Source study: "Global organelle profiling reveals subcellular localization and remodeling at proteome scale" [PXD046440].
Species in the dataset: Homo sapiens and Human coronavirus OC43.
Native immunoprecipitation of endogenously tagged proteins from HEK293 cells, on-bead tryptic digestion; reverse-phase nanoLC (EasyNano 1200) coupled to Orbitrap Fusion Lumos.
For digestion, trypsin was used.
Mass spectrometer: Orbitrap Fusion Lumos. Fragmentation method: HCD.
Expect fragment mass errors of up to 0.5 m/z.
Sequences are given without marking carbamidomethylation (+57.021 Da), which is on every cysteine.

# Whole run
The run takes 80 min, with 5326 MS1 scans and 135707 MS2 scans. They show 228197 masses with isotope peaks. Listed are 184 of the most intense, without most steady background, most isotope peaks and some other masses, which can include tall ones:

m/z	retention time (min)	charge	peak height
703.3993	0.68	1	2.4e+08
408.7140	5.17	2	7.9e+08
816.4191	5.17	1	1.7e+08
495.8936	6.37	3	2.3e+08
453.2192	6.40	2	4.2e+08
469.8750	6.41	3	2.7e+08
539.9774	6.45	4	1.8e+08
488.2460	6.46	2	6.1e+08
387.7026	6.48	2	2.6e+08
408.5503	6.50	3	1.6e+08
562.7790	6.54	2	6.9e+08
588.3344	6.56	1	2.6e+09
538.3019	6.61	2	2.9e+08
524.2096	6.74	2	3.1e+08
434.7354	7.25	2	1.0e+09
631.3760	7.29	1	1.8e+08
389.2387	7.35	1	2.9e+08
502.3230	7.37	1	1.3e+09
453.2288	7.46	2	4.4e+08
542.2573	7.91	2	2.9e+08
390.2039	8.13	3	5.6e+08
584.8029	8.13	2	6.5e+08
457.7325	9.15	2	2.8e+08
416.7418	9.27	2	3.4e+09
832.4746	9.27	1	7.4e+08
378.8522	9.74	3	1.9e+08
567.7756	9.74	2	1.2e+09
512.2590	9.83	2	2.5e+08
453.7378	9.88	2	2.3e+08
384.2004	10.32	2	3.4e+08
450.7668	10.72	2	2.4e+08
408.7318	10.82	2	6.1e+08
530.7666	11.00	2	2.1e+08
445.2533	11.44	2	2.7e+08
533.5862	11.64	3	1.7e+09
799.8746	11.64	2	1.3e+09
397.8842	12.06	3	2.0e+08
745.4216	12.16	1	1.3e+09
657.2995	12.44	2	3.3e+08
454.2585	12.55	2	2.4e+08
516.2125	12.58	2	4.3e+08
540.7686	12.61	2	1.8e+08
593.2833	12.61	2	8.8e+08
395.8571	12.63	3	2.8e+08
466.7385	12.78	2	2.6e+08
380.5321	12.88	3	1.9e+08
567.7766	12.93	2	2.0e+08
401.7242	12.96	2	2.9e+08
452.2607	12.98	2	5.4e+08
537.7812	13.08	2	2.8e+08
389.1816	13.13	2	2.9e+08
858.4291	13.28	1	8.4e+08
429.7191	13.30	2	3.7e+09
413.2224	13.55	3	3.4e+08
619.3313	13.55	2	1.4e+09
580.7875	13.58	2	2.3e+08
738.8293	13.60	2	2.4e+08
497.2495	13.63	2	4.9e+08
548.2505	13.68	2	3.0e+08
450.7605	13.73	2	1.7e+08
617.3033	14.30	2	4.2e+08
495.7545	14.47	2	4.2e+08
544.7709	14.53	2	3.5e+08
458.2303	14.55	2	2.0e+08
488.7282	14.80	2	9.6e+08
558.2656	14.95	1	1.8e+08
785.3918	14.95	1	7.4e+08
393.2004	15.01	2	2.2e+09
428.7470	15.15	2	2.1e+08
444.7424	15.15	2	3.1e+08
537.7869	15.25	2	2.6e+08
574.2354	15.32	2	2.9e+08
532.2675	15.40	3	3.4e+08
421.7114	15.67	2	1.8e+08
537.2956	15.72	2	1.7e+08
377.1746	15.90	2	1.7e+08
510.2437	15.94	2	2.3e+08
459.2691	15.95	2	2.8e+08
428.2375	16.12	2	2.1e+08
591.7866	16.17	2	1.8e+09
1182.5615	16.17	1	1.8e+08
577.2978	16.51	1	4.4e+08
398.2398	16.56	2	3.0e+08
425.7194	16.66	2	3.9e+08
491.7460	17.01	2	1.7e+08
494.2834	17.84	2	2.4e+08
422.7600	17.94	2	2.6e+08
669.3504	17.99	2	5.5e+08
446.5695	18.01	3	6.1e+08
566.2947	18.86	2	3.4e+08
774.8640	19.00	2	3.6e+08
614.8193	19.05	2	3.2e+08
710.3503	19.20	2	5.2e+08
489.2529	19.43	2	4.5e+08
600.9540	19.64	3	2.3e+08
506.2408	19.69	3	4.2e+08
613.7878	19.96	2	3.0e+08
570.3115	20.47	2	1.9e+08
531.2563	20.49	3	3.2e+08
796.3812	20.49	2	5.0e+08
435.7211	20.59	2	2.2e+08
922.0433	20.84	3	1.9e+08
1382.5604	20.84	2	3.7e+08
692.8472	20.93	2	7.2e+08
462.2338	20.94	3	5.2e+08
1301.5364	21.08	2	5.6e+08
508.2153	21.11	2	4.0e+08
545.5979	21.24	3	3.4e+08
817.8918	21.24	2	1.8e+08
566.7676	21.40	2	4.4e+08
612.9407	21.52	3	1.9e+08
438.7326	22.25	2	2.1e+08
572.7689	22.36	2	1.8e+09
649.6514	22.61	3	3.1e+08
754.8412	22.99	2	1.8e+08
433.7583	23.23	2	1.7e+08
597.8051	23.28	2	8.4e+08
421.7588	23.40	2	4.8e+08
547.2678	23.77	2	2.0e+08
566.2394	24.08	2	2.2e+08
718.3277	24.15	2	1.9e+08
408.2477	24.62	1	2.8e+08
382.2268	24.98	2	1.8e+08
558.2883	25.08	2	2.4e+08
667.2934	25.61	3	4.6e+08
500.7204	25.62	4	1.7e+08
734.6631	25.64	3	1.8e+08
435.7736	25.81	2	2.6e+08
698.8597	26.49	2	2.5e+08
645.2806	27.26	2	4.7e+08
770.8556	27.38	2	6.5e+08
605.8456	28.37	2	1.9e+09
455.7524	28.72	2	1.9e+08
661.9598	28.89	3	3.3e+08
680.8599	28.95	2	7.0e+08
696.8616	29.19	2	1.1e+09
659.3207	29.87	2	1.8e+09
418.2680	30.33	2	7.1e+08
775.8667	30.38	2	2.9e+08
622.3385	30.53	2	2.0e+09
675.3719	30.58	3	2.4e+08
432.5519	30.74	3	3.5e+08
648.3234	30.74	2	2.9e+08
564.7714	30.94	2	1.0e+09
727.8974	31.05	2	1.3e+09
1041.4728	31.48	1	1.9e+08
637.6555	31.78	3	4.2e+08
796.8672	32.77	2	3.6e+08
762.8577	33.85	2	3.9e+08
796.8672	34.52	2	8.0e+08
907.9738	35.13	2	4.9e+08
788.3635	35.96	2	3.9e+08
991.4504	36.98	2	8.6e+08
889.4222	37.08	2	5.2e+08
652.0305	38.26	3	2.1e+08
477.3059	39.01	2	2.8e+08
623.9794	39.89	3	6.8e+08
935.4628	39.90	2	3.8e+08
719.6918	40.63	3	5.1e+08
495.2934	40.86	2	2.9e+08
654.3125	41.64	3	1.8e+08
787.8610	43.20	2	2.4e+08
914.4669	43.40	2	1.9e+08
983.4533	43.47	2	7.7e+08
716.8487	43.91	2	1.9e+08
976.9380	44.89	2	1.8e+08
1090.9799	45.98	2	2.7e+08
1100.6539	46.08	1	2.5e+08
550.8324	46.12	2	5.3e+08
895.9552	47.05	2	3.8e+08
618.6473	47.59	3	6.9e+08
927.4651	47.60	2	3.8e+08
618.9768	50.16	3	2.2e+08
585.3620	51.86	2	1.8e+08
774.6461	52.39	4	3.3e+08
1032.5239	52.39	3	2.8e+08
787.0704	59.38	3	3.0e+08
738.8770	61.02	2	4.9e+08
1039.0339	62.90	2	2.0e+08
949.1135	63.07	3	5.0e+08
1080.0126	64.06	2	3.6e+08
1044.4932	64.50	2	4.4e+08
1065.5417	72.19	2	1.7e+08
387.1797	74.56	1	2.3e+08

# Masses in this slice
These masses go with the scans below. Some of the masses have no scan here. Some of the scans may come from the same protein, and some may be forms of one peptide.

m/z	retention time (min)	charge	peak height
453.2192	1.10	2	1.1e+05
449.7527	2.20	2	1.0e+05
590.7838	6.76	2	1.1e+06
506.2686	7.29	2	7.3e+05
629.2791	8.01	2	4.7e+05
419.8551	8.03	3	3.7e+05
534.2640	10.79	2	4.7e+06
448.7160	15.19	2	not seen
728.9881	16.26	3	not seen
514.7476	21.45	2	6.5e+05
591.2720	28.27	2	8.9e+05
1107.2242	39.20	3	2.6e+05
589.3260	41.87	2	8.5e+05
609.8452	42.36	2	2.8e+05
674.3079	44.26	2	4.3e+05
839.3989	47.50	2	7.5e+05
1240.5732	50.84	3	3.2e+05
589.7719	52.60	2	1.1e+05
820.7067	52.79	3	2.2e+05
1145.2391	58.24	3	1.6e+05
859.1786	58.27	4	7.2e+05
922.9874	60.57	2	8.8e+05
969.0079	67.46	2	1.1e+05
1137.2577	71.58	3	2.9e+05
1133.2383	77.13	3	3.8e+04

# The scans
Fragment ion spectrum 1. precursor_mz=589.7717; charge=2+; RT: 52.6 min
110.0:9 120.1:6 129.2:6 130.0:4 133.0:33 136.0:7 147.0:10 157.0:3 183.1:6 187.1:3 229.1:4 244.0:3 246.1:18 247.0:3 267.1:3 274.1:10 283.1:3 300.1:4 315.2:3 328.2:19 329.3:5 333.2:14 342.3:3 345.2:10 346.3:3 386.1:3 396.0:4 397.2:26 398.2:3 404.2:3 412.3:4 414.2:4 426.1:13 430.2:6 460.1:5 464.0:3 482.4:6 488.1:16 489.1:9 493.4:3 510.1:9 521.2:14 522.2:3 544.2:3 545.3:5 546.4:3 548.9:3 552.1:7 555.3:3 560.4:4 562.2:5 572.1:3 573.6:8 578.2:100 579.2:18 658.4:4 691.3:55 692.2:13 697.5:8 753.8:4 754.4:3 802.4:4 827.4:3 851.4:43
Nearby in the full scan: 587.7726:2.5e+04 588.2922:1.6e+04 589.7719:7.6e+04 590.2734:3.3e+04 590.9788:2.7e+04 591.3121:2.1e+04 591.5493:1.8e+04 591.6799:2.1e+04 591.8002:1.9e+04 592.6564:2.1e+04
Rank 1: DVICEDDKGK
Probability correct: 98%
Fragment assignments: 129.2: y1-H2O+, 147.0: y1+, 300.1: a3+, 315.2: y3-NH3+, 328.2: b3+, 426.1: y7++, 430.2: y4-NH3+, 460.1: a4+, 488.1: b4+, 544.2: y5-H2O+, 562.2: y5+, 691.3: y6+, 692.2: y6+ isotope, 851.4: y7+

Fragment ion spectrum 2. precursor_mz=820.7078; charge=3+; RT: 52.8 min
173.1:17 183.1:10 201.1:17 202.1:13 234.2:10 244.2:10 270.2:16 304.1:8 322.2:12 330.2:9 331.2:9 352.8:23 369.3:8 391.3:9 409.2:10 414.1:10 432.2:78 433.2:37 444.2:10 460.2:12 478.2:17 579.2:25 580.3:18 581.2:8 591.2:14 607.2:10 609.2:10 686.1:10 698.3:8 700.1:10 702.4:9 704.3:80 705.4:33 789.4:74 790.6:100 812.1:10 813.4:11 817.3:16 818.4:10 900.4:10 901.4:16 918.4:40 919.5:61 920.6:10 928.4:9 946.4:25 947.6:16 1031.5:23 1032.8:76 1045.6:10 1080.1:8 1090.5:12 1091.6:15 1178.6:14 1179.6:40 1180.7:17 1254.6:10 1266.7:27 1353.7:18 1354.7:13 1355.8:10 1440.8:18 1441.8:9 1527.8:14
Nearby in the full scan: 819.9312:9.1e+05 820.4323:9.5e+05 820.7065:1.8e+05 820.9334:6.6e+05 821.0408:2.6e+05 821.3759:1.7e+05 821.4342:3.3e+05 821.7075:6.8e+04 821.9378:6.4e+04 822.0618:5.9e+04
Rank 1: SNTGPNGHPDMCFVELPGVEFR
Probability correct: 90%
Fragment assignments: 304.1: y2-H2O+ or y5++, 322.2: y2+, 352.8: y6++, 409.2: y7++, 607.2: y5+, 704.3: y6+, 705.4: y6+ isotope, 813.4: b15-H2O++, 817.3: y7+, 818.4: y7+ isotope, 918.4: b17-H2O++, 928.4: y8-H2O+, 946.4: y8+, 1045.6: y9+

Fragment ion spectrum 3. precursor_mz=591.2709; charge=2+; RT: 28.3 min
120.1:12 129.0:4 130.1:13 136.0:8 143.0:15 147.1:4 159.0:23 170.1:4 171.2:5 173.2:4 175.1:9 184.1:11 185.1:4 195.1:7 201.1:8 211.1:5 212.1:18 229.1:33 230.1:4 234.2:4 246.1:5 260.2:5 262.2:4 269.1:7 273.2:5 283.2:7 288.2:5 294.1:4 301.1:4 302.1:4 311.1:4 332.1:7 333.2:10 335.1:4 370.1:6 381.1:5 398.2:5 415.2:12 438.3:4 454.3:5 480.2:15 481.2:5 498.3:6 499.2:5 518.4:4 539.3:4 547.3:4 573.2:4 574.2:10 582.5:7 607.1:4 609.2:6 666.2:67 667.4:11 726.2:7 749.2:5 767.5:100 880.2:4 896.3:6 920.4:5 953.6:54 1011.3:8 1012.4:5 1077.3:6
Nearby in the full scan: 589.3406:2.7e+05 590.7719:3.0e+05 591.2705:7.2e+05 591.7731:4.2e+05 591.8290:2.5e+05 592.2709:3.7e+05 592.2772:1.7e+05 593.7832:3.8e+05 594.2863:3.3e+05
Rank 1: NNWTGEFSAR
Probability correct: 99%
Fragment assignments: 120.1: imm. F, 159.0: imm. W, 175.1: y1+, 201.1: a2+, 211.1: b2-H2O+, 212.1: b2-NH3+, 229.1: b2+, 246.1: y2+, 333.2: y3+, 398.2: b3-NH3+, 415.2: b3+, 480.2: y4+, 481.2: y4+ isotope, 498.3: b4-H2O+, 573.2: b5+, 666.2: y6+, 667.4: y6+ isotope, 767.5: y7+, 953.6: y8+

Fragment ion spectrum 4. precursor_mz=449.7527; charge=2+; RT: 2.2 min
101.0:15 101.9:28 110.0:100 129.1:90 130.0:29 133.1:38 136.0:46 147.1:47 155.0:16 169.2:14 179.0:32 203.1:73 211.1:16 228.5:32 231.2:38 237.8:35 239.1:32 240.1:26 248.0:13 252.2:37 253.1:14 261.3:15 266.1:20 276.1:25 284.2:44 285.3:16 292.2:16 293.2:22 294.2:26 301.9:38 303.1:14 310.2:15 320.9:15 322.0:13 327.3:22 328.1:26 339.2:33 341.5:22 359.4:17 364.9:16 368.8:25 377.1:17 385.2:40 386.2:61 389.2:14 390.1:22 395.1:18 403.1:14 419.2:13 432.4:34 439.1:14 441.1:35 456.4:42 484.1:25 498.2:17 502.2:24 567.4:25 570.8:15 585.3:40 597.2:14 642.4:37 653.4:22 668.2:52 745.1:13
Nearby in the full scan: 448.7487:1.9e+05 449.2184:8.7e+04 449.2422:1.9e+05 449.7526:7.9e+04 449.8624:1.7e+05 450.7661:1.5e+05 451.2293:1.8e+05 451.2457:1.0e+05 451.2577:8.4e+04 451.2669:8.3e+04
Rank 1: TEAVLTHK
Probability correct: 99%
Fragment assignments: 110.0: imm. H, 129.1: y1-H2O+, 147.1: y1+, 203.1: a2+, 231.2: b2+, 266.1: y2-H2O+, 284.2: y2+, 301.9: b3+, 385.2: y3+, 441.1: precursor-H2O++, 498.2: y4+, 597.2: y5+ or b6-H2O+, 668.2: y6+

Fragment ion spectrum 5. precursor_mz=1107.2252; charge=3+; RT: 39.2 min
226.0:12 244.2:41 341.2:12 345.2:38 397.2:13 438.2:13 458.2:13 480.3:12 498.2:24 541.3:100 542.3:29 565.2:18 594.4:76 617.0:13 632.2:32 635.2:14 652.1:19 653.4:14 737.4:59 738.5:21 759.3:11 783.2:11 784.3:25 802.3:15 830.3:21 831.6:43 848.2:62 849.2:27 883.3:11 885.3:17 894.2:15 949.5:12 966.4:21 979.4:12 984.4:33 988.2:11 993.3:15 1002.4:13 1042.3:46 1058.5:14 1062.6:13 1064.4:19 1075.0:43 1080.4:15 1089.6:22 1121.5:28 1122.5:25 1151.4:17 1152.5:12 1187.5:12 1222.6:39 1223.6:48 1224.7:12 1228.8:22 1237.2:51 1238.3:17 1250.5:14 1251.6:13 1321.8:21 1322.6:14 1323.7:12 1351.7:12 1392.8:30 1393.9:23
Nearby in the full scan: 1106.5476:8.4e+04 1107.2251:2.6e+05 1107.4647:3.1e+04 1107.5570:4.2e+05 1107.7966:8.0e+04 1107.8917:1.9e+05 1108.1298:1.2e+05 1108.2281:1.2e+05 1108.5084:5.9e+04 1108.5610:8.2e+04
Rank 1: ATNYDSPVPGQSQPNGQSVAVTGAQQPVPVTPK
Probability correct: 90%
Fragment assignments: 244.2: y2+, 345.2: y3+, 541.3: y5+, 542.3: y5+ isotope, 565.2: b5+, 635.2: b6-NH3+, 652.1: b6+, 737.4: y7+, 738.5: y7+ isotope, 830.3: b8-H2O+, 848.2: b8+, 849.2: b8+ isotope, 984.4: b10-H2O+, 988.2: y20++, 1002.4: b10+, 1064.4: y10+, 1121.5: y11+, 1222.6: y12+, 1321.8: y13+, 1322.6: y13+ isotope, 1392.8: y14+, 1393.9: y14+ isotope

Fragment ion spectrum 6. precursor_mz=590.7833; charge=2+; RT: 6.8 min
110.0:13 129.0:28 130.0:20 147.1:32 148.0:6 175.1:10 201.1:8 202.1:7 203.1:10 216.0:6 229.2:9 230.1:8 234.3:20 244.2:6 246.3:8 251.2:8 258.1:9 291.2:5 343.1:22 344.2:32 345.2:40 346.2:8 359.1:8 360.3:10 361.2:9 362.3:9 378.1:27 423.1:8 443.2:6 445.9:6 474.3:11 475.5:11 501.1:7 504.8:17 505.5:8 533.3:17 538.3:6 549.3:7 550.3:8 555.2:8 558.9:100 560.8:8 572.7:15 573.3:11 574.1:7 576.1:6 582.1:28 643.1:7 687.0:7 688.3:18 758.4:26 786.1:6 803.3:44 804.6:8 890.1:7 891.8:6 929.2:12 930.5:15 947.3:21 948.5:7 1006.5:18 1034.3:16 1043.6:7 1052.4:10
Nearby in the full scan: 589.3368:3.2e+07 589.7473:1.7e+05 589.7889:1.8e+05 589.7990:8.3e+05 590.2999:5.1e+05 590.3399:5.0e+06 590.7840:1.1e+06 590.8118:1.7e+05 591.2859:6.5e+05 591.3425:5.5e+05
Rank 1: RASMLEDSGSK
Probability correct: 99%
Fragment assignments: 129.0: a1+ or y1-H2O+, 147.1: y1+, 216.0: y2-H2O+, 234.3: y2+, 291.2: y3+, 345.2: b6++, 378.1: y4+, 474.3: b9++, 688.3: b6+, 803.3: b7+, 929.2: b9-H2O+, 930.5: b9-NH3+, 947.3: b9+, 948.5: b9+ isotope, 1006.5: y10-H2O+ or a10+, 1034.3: b10+

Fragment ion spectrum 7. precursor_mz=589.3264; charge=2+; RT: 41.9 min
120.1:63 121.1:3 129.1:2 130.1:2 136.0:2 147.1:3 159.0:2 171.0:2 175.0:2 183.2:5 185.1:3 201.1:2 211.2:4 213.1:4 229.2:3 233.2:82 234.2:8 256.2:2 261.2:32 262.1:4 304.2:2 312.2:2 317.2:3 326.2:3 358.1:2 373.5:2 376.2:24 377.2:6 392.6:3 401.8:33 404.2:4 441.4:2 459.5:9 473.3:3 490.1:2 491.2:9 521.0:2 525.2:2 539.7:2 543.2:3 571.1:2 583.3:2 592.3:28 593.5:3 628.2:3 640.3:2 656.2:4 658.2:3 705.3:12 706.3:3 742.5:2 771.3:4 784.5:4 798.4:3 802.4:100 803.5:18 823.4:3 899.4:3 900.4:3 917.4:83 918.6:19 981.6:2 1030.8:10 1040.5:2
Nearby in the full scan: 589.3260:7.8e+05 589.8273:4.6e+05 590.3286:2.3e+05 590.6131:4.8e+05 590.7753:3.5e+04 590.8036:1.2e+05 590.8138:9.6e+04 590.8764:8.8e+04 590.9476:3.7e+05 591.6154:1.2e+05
Rank 1: FLDDLKALDK
Probability correct: 99%
Fragment assignments: 129.1: y1-H2O+, 147.1: y1+, 233.2: a2+, 261.2: b2+, 262.1: y2+, 376.2: b3+, 377.2: b3+ isotope, 401.8: y7++, 459.5: y8++, 473.3: b4-H2O+, 491.2: b4+, 784.5: y7-H2O+, 802.4: y7+, 917.4: y8+, 918.6: y8+ isotope

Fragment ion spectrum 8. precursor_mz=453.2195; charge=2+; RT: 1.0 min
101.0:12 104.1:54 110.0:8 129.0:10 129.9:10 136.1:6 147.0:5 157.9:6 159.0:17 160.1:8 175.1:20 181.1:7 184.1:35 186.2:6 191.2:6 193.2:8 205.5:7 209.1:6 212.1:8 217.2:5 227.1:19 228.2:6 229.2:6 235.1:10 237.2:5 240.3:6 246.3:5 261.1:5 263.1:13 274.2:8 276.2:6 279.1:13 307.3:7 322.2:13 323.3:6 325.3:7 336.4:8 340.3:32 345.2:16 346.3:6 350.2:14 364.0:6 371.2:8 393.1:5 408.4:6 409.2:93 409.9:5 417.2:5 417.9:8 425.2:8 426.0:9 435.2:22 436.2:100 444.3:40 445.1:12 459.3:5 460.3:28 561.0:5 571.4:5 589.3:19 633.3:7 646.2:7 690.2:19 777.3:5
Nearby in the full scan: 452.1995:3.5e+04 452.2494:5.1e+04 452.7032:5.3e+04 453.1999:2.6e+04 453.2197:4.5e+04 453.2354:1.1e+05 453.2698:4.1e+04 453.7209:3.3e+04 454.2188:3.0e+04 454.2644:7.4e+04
Rank 1: QSTEDAVR
Probability correct: 99%
Fragment assignments: 101.0: a1+, 175.1: y1+, 274.2: y2+, 345.2: y3+, 444.3: precursor-H2O++, 460.3: y4+, 589.3: y5+, 690.2: y6+, 777.3: y7+

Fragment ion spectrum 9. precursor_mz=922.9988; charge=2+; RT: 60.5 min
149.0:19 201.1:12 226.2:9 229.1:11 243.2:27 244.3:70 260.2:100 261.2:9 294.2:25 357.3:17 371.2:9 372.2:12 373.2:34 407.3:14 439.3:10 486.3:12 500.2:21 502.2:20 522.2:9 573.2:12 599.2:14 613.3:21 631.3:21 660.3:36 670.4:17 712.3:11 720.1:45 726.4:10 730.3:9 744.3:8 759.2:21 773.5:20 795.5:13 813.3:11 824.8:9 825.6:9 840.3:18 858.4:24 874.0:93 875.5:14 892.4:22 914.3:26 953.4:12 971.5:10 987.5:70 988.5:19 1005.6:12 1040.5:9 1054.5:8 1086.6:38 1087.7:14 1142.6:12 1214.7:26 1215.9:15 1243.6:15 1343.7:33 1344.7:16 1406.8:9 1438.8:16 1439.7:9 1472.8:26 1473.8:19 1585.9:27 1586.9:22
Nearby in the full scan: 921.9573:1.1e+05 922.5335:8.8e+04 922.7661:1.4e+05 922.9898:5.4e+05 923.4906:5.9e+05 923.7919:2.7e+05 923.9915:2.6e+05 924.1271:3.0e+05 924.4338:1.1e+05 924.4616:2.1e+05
Rank 1: VPNQYTHLSGLLDIFK
Probability correct: 99%
Fragment assignments: 294.2: y2+ or b3-NH3+, 407.3: y3+, 439.3: b4+, 522.2: y4+, 720.1: b13++, 840.3: b7+, 875.5: y8-NH3+, 892.4: y8+, 914.3: precursor-H2O++, 953.4: b8+, 1005.6: y9+, 1040.5: b9+, 1142.6: y10+, 1243.6: y11+, 1406.8: y12+, 1438.8: b13+, 1439.7: b13+ isotope

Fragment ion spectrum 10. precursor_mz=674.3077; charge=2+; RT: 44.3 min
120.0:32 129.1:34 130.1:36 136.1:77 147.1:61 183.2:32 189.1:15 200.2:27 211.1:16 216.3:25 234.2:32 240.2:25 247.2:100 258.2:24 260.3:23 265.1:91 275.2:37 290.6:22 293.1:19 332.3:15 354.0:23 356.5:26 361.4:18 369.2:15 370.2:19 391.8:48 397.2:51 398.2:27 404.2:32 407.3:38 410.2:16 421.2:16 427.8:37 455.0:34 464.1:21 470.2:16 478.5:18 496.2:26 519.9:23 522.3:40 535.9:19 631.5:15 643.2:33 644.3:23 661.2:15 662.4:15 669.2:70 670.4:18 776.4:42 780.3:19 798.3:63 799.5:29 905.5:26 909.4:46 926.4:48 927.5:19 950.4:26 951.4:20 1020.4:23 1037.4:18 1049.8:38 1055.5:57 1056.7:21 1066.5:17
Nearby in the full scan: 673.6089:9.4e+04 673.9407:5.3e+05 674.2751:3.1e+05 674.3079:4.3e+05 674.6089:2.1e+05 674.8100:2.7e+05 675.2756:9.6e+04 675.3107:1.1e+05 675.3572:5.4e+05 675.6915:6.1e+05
Rank 1: EYEQEFDFIK
Probability correct: 99%
Fragment assignments: 120.0: imm. F, 129.1: y1-H2O+, 136.1: imm. Y, 147.1: y1+, 260.3: y2+, 265.1: a2+, 275.2: b2-H2O+, 293.1: b2+, 407.3: y3+, 522.3: y4+, 661.2: b5-H2O+, 669.2: y5+, 670.4: y5+ isotope, 798.3: y6+, 799.5: y6+ isotope, 926.4: y7+, 927.5: y7+ isotope, 1055.5: y8+, 1056.7: y8+ isotope

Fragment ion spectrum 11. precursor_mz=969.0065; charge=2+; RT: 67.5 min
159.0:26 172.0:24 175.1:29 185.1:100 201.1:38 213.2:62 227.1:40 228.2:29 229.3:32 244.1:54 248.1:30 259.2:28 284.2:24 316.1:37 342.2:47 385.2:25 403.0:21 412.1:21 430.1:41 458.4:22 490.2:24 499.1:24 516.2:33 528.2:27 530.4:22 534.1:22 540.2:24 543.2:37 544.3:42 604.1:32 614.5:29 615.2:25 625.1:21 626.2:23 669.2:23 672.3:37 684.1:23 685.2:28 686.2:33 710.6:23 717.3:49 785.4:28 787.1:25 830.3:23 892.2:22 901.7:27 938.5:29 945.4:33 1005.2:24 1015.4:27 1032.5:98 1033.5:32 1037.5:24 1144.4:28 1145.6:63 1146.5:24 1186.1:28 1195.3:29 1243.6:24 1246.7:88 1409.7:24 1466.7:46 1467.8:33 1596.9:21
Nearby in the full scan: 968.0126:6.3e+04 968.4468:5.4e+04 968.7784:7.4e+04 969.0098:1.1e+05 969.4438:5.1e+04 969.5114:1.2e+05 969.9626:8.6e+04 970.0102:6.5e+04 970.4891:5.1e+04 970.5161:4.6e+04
Rank 1: IVEEGYTLSDILNEITK
Probability correct: 99%
Fragment assignments: 185.1: a2+, 213.2: b2+, 248.1: y2+, 342.2: b3+, 490.2: y4+, 528.2: b5+, 604.1: y5+, 717.3: y6+, 830.3: y7+, 945.4: y8+, 1015.4: y9-NH3+, 1032.5: y9+, 1033.5: y9+ isotope, 1145.6: y10+, 1146.5: y10+ isotope, 1246.7: y11+, 1409.7: y12+, 1466.7: y13+, 1467.8: y13+ isotope

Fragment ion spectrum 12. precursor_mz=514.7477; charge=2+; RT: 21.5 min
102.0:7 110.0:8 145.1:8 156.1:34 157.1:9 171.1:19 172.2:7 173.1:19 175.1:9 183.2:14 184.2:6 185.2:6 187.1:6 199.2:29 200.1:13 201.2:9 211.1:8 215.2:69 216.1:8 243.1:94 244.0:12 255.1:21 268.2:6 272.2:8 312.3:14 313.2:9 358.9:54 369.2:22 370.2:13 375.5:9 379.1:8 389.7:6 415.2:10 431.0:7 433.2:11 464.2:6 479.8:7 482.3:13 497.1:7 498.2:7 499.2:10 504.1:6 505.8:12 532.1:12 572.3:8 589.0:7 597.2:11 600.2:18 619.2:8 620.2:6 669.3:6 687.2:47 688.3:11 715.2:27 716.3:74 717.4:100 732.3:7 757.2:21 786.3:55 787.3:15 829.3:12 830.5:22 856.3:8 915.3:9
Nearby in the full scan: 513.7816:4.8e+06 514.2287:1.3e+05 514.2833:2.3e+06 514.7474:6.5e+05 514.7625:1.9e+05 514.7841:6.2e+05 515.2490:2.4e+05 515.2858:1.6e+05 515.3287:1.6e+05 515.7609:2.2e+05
Rank 1: LEVSTEDVH
Probability correct: 99%
Fragment assignments: 110.0: imm. H, 156.1: y1+, 215.2: a2+, 243.1: b2+, 255.1: y2+, 370.2: y3+, 499.2: y4+, 505.8: precursor-H2O++, 600.2: y5+, 669.3: y6-H2O+, 687.2: y6+, 688.3: y6+ isotope, 786.3: y7+, 787.3: y7+ isotope, 915.3: y8+

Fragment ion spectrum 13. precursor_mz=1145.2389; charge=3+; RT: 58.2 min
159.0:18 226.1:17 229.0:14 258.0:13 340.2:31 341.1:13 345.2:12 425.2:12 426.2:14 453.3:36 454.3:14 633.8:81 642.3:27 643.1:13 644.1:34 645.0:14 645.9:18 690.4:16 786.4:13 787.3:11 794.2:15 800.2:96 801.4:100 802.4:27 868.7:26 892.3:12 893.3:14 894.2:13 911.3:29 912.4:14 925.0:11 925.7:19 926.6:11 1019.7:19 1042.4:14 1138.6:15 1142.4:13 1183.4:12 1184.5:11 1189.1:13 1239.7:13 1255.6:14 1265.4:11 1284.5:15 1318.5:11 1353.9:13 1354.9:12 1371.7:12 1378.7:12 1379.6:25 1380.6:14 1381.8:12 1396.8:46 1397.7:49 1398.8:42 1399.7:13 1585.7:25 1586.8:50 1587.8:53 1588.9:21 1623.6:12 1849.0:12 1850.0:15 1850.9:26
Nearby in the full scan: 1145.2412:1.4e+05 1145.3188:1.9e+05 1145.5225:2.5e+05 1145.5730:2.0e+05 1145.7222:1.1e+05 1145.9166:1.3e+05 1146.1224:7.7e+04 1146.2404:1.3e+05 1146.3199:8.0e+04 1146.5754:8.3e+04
Rank 1: LGQHAHPFFFTIPQNLPCSVTLQPGPEDTGK
Probability correct: 90%
Fragment assignments: 642.3: b11++, 644.1: b6+, 645.0: b6+ isotope, 800.2: y8+, 868.7: b15++, 911.3: y9-NH3+ or b24+++, 925.0: b16++, 1019.7: y19++, 1142.4: y11+, 1255.6: a11+, 1265.4: b11-H2O+, 1379.6: b12-NH3+, 1380.6: b12-NH3+ isotope, 1396.8: b12+, 1397.7: b12+ isotope, 1585.7: y15+, 1849.0: b16+, 1850.0: b16+ isotope

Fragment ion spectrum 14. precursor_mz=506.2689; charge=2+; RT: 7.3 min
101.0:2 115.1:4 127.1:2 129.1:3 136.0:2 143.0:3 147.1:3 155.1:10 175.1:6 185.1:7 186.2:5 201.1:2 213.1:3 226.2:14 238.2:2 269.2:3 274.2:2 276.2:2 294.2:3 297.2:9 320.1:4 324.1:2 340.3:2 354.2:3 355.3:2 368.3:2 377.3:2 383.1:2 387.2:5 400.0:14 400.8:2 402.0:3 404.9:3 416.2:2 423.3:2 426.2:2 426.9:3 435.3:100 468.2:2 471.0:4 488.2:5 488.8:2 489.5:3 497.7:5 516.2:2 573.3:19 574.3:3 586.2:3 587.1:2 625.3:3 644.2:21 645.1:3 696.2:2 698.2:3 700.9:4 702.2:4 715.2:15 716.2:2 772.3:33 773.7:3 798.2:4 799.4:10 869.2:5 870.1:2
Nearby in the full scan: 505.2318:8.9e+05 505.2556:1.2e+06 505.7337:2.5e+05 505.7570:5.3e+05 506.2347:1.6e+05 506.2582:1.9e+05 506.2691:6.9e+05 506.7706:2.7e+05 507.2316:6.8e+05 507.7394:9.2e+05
Rank 1: AAPGAAGNGAVR
Probability correct: 99%
Fragment assignments: 115.1: a2+, 143.0: b2+, 175.1: y1+, 269.2: a4+, 274.2: y2+, 297.2: b4+, 435.3: y10++, 516.2: y5+, 573.3: y6+, 574.3: y6+ isotope, 644.2: y7+, 645.1: y7+ isotope, 698.2: y8-NH3+, 715.2: y8+, 716.2: y8+ isotope, 772.3: y9+

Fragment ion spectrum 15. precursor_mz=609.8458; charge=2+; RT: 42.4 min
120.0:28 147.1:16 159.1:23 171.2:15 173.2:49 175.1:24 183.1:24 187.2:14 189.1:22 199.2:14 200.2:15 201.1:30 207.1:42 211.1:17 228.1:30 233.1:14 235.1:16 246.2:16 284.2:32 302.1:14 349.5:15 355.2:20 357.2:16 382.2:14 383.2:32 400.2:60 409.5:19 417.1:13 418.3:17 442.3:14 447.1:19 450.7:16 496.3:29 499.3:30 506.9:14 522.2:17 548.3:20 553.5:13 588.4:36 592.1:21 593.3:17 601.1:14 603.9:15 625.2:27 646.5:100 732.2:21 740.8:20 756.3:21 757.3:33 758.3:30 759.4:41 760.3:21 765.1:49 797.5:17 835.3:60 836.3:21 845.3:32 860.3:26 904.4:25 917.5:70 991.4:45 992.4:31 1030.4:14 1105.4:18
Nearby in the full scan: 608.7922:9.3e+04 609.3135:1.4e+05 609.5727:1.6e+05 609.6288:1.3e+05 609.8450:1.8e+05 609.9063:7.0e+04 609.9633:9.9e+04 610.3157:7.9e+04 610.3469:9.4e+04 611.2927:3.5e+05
Rank 1: TSLGTLFVPQR
Probability correct: 99%
Fragment assignments: 120.0: imm. F, 175.1: y1+, 189.1: b2+, 284.2: b3-H2O+, 302.1: b3+, 382.2: y3-H2O+, 383.2: y3-NH3+, 400.2: y3+, 499.3: y4+, 601.1: precursor-H2O++, 646.5: y5+, 759.4: y6+, 760.3: y6+ isotope, 860.3: y7+, 917.5: y8+, 1030.4: y9+

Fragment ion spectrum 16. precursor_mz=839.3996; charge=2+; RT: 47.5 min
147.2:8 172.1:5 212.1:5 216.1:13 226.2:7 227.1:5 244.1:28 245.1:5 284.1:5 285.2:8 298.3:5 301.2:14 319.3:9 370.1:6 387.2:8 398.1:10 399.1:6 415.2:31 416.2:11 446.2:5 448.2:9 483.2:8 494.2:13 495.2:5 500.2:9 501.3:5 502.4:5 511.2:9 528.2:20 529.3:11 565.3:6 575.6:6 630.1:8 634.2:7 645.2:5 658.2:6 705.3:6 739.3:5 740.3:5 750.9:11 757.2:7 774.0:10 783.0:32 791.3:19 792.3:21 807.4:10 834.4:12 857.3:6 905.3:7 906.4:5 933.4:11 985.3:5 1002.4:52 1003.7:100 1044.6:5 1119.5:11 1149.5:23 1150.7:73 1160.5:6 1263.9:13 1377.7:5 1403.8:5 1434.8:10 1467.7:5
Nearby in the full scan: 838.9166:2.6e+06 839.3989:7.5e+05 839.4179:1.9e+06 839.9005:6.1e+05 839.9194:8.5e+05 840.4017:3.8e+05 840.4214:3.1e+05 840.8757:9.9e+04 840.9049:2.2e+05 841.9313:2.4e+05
Rank 1: IPSNM(+15.99)WVEAWETAK
Probability correct: 90%
Fragment assignments: 147.2: y1+, 298.3: b3+, 301.2: y3-H2O+, 319.3: y3+, 448.2: y4+, 634.2: y5+, 705.3: y6+, 774.0: y13-H2O++, 783.0: y13++, 834.4: y7+, 933.4: y8+, 1044.6: b9+, 1119.5: y9+, 1467.7: y12+

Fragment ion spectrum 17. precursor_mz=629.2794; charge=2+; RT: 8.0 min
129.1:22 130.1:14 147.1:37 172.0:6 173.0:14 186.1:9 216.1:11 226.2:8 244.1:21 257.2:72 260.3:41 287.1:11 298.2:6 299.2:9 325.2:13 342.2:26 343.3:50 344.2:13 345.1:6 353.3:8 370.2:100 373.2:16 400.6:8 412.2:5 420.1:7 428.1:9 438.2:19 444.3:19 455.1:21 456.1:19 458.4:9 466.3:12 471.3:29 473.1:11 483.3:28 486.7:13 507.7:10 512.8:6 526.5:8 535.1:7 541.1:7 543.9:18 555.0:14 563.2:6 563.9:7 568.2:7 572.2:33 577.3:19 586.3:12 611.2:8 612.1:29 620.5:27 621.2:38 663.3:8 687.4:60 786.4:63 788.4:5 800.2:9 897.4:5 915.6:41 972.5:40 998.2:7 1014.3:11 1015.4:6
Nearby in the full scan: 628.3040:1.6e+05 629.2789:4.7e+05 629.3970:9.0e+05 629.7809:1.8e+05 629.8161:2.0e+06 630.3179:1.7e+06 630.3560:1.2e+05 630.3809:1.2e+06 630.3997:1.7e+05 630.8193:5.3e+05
Rank 1: NEVDHCENLK
Probability correct: 99%
Fragment assignments: 129.1: y1-H2O+, 147.1: y1+, 216.1: a2+, 226.2: b2-H2O+, 244.1: b2+, 260.3: y2+, 298.2: b5++, 325.2: b3-H2O+, 343.3: b3+, 458.4: b4+ or y7++, 572.2: y9++, 577.3: b5-H2O+, 620.5: precursor-H2O++, 621.2: precursor-NH3++, 663.3: y5+, 897.4: y7-H2O+, 915.6: y7+

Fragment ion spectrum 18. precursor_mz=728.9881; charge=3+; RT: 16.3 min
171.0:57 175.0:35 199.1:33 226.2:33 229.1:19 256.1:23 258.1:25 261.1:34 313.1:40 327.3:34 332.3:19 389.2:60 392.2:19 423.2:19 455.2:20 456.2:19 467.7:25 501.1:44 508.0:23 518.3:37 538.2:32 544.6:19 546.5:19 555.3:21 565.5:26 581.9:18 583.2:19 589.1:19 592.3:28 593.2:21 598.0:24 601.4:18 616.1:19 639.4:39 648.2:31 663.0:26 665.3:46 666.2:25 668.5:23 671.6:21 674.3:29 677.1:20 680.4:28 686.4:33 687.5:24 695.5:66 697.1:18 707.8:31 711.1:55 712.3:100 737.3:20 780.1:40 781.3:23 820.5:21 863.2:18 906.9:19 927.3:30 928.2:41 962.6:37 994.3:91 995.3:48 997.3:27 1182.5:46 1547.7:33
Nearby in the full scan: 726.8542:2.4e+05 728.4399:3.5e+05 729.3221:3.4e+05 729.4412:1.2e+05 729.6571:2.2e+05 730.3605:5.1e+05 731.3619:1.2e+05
Rank 1: TPGGPTKPTSSSCM(+15.99)DFEGANK
Probability correct: 99%
Fragment assignments: 171.0: a2+, 199.1: b2+, 256.1: b3+, 261.1: y2+, 313.1: b4+, 332.3: y3+, 389.2: y4+, 392.2: b5-H2O+, 518.3: y5+, 639.4: b7+, 648.2: y6-NH3+, 663.0: y19+++, 665.3: y6+, 666.2: y6+ isotope, 695.5: y20+++, 820.5: b9-NH3+, 927.3: y8+ or b18++, 994.3: y19++

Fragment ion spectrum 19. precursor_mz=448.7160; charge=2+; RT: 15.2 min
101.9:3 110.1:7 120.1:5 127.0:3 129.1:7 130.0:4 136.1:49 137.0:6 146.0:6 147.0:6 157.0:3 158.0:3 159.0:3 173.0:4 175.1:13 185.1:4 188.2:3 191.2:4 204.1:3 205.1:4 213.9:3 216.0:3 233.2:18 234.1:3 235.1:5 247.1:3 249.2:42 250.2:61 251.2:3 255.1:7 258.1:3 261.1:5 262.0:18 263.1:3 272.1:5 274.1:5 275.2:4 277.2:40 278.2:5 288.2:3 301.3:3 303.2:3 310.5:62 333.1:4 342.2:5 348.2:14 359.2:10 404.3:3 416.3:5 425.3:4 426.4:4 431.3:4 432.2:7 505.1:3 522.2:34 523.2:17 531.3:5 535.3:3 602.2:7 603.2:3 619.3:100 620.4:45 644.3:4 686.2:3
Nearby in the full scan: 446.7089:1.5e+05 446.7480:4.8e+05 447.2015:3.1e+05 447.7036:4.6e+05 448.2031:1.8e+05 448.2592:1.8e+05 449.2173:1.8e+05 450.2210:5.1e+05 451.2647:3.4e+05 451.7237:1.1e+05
Rank 1: NYPYSPR
Probability correct: 85%
Fragment assignments: 136.1: imm. Y, 157.0: y1-H2O+, 158.0: y1-NH3+, 175.1: y1+, 250.2: a2+, 255.1: y2-NH3+, 261.1: b2-NH3+, 262.0: y4++, 272.1: y2+, 310.5: y5++, 359.2: y3+, 522.2: y4+, 619.3: y5+, 620.4: y5+ isotope

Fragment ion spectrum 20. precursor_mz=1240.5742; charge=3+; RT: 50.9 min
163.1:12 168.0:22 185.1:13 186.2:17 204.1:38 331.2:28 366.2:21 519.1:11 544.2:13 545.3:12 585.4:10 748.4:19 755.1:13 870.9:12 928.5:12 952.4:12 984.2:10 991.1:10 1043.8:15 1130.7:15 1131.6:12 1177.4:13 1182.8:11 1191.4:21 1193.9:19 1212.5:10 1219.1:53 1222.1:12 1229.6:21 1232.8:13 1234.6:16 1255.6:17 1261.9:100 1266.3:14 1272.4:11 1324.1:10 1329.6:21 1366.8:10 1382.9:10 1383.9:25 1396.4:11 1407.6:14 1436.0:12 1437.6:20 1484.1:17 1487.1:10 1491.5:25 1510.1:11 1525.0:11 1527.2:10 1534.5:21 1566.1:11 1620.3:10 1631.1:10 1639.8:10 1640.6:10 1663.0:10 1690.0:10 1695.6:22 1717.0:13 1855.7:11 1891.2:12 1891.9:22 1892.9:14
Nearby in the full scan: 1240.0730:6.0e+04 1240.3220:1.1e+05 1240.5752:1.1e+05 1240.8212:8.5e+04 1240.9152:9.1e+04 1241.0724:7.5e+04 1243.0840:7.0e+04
Rank 1: not identified

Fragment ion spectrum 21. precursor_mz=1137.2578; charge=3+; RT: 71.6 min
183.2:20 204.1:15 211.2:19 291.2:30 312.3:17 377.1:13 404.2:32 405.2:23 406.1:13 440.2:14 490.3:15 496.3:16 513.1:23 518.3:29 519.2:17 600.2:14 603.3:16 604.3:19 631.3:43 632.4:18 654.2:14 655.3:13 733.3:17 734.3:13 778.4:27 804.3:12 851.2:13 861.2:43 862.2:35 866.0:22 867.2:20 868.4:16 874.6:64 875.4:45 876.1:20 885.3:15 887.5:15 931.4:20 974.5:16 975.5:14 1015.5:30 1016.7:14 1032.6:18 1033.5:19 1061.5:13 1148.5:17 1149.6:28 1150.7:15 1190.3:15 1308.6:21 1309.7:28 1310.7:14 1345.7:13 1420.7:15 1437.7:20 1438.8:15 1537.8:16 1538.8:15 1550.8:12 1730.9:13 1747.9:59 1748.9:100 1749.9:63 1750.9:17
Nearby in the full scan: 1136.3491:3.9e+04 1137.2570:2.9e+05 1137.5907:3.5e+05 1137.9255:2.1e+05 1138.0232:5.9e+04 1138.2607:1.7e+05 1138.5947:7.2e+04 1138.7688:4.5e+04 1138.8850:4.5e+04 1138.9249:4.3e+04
Rank 1: GLENVSATLFPSGYLIPLTQCSSLGAESILSGK
Probability correct: 99%
Fragment assignments: 204.1: y2+, 291.2: y3+, 404.2: y4+, 496.3: b5-NH3+, 513.1: b5+, 600.2: b6+, 604.3: y6+, 654.2: b7-NH3+, 733.3: y7+, 804.3: y8+, 861.2: y9+, 874.6: y17++, 885.3: b9+, 931.4: y18++, 974.5: y10+, 1015.5: b10-NH3+, 1016.7: b10-NH3+ isotope, 1032.6: b10+, 1061.5: y11+, 1148.5: y12+, 1308.6: y13+, 1537.8: y15+, 1538.8: y15+ isotope, 1747.9: y17+

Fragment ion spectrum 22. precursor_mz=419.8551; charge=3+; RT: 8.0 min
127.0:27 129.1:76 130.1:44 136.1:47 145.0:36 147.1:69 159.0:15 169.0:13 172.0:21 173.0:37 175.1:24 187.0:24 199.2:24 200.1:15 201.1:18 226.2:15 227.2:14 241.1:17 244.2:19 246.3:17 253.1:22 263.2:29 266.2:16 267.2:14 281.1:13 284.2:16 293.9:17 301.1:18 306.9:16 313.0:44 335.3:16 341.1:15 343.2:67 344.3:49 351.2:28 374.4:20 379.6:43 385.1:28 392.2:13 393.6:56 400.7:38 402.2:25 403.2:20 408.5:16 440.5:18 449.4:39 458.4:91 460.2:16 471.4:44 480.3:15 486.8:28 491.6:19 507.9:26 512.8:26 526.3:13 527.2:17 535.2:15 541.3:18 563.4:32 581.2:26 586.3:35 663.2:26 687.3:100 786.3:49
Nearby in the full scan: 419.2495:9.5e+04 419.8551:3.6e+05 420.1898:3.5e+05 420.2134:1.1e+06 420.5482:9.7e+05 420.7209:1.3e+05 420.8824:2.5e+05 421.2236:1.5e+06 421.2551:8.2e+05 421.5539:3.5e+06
Same neutral mass as scan 17, at another charge and at about the same time. Shared peaks include that scan's b2+, b3+, y1+ and y5+.
Rank 1: NEVDHCENLK
Probability correct: 99%
Fragment assignments: 129.1: y1-H2O+, 147.1: y1+, 226.2: b2-H2O+, 244.2: b2+, 343.2: b3+, 374.4: y3+, 400.7: y6++, 458.4: y7++ or b4+, 507.9: y8++, 663.2: y5+

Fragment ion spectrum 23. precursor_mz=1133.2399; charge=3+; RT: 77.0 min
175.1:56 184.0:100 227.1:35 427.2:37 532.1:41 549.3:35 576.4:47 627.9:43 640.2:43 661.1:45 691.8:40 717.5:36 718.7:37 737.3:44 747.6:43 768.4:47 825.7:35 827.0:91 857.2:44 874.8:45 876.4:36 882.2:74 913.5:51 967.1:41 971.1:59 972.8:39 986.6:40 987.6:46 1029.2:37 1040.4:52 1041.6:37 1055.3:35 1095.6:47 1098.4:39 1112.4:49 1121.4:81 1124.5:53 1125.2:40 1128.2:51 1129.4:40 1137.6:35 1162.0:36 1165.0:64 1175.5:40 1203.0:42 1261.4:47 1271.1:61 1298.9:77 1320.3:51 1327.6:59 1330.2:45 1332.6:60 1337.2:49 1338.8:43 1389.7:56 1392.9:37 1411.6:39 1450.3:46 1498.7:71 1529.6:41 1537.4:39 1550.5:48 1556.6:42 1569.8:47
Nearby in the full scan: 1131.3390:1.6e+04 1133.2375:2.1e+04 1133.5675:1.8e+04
Rank 1: no reliable match

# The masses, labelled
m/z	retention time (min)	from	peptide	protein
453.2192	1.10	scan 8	QSTEDAVR	TRAPPC8
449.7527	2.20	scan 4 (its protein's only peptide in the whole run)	TEAVLTHK	KANSL3 (rests on one peptide)
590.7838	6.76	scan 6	RASMLEDSGSK	E2F8
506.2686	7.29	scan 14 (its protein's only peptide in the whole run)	AAPGAAGNGAVR	FAM89A (rests on one peptide)
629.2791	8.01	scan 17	NEVDHCENLK	TMEM131L
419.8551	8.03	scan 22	NEVDHCENLK	TMEM131L
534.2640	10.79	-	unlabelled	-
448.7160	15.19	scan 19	NYPYSPR	BABAM2
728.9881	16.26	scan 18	TPGGPTKPTSSSCM(+15.99)DFEGANK	E2F8
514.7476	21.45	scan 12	LEVSTEDVH	E2F8
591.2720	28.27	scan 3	NNWTGEFSAR	BABAM2
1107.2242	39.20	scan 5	ATNYDSPVPGQSQPNGQSVAVTGAQQPVPVTPK	E2F8
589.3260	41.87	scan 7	FLDDLKALDK	STXBP2
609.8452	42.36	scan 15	TSLGTLFVPQR	E2F8
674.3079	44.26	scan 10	EYEQEFDFIK	E2F8
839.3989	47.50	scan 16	IPSNM(+15.99)WVEAWETAK	RAB3GAP1
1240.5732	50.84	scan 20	unlabelled	-
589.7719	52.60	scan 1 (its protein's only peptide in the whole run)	DVICEDDKGK	SKIL (rests on one peptide)
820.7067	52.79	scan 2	SNTGPNGHPDMCFVELPGVEFR	E2F8
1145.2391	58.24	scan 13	LGQHAHPFFFTIPQNLPCSVTLQPGPEDTGK	ARRB2
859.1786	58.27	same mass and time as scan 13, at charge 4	LGQHAHPFFFTIPQNLPCSVTLQPGPEDTGK	ARRB2
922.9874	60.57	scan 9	VPNQYTHLSGLLDIFK	RAB3GAP1
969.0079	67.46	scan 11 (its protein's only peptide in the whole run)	IVEEGYTLSDILNEITK	MAP3K15 (rests on one peptide)
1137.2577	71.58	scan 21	GLENVSATLFPSGYLIPLTQCSSLGAESILSGK	E2F8
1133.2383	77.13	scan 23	unlabelled	-

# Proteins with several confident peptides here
- Scans 2, 5, 6, 10, 12, 15, 18 and 21: 8 peptides of Transcription factor E2F8 (E2F8, A0AVK6). These scans cover residues 213-222, 233-254, 606-616, 625-657, 782-814, 826-857 and 859-867 of its 867 residues.
- Scans 3 and 19: 2 peptides of BRISC and BRCA1-A complex member 2 (BABAM2, Q9NXR7). These scans cover residues 163-172 and 346-352 of its 383 residues.
- Scans 9 and 16: 2 peptides of Rab3 GTPase-activating protein catalytic subunit (RAB3GAP1, Q15042). These scans cover residues 198-213 and 731-744 of its 981 residues.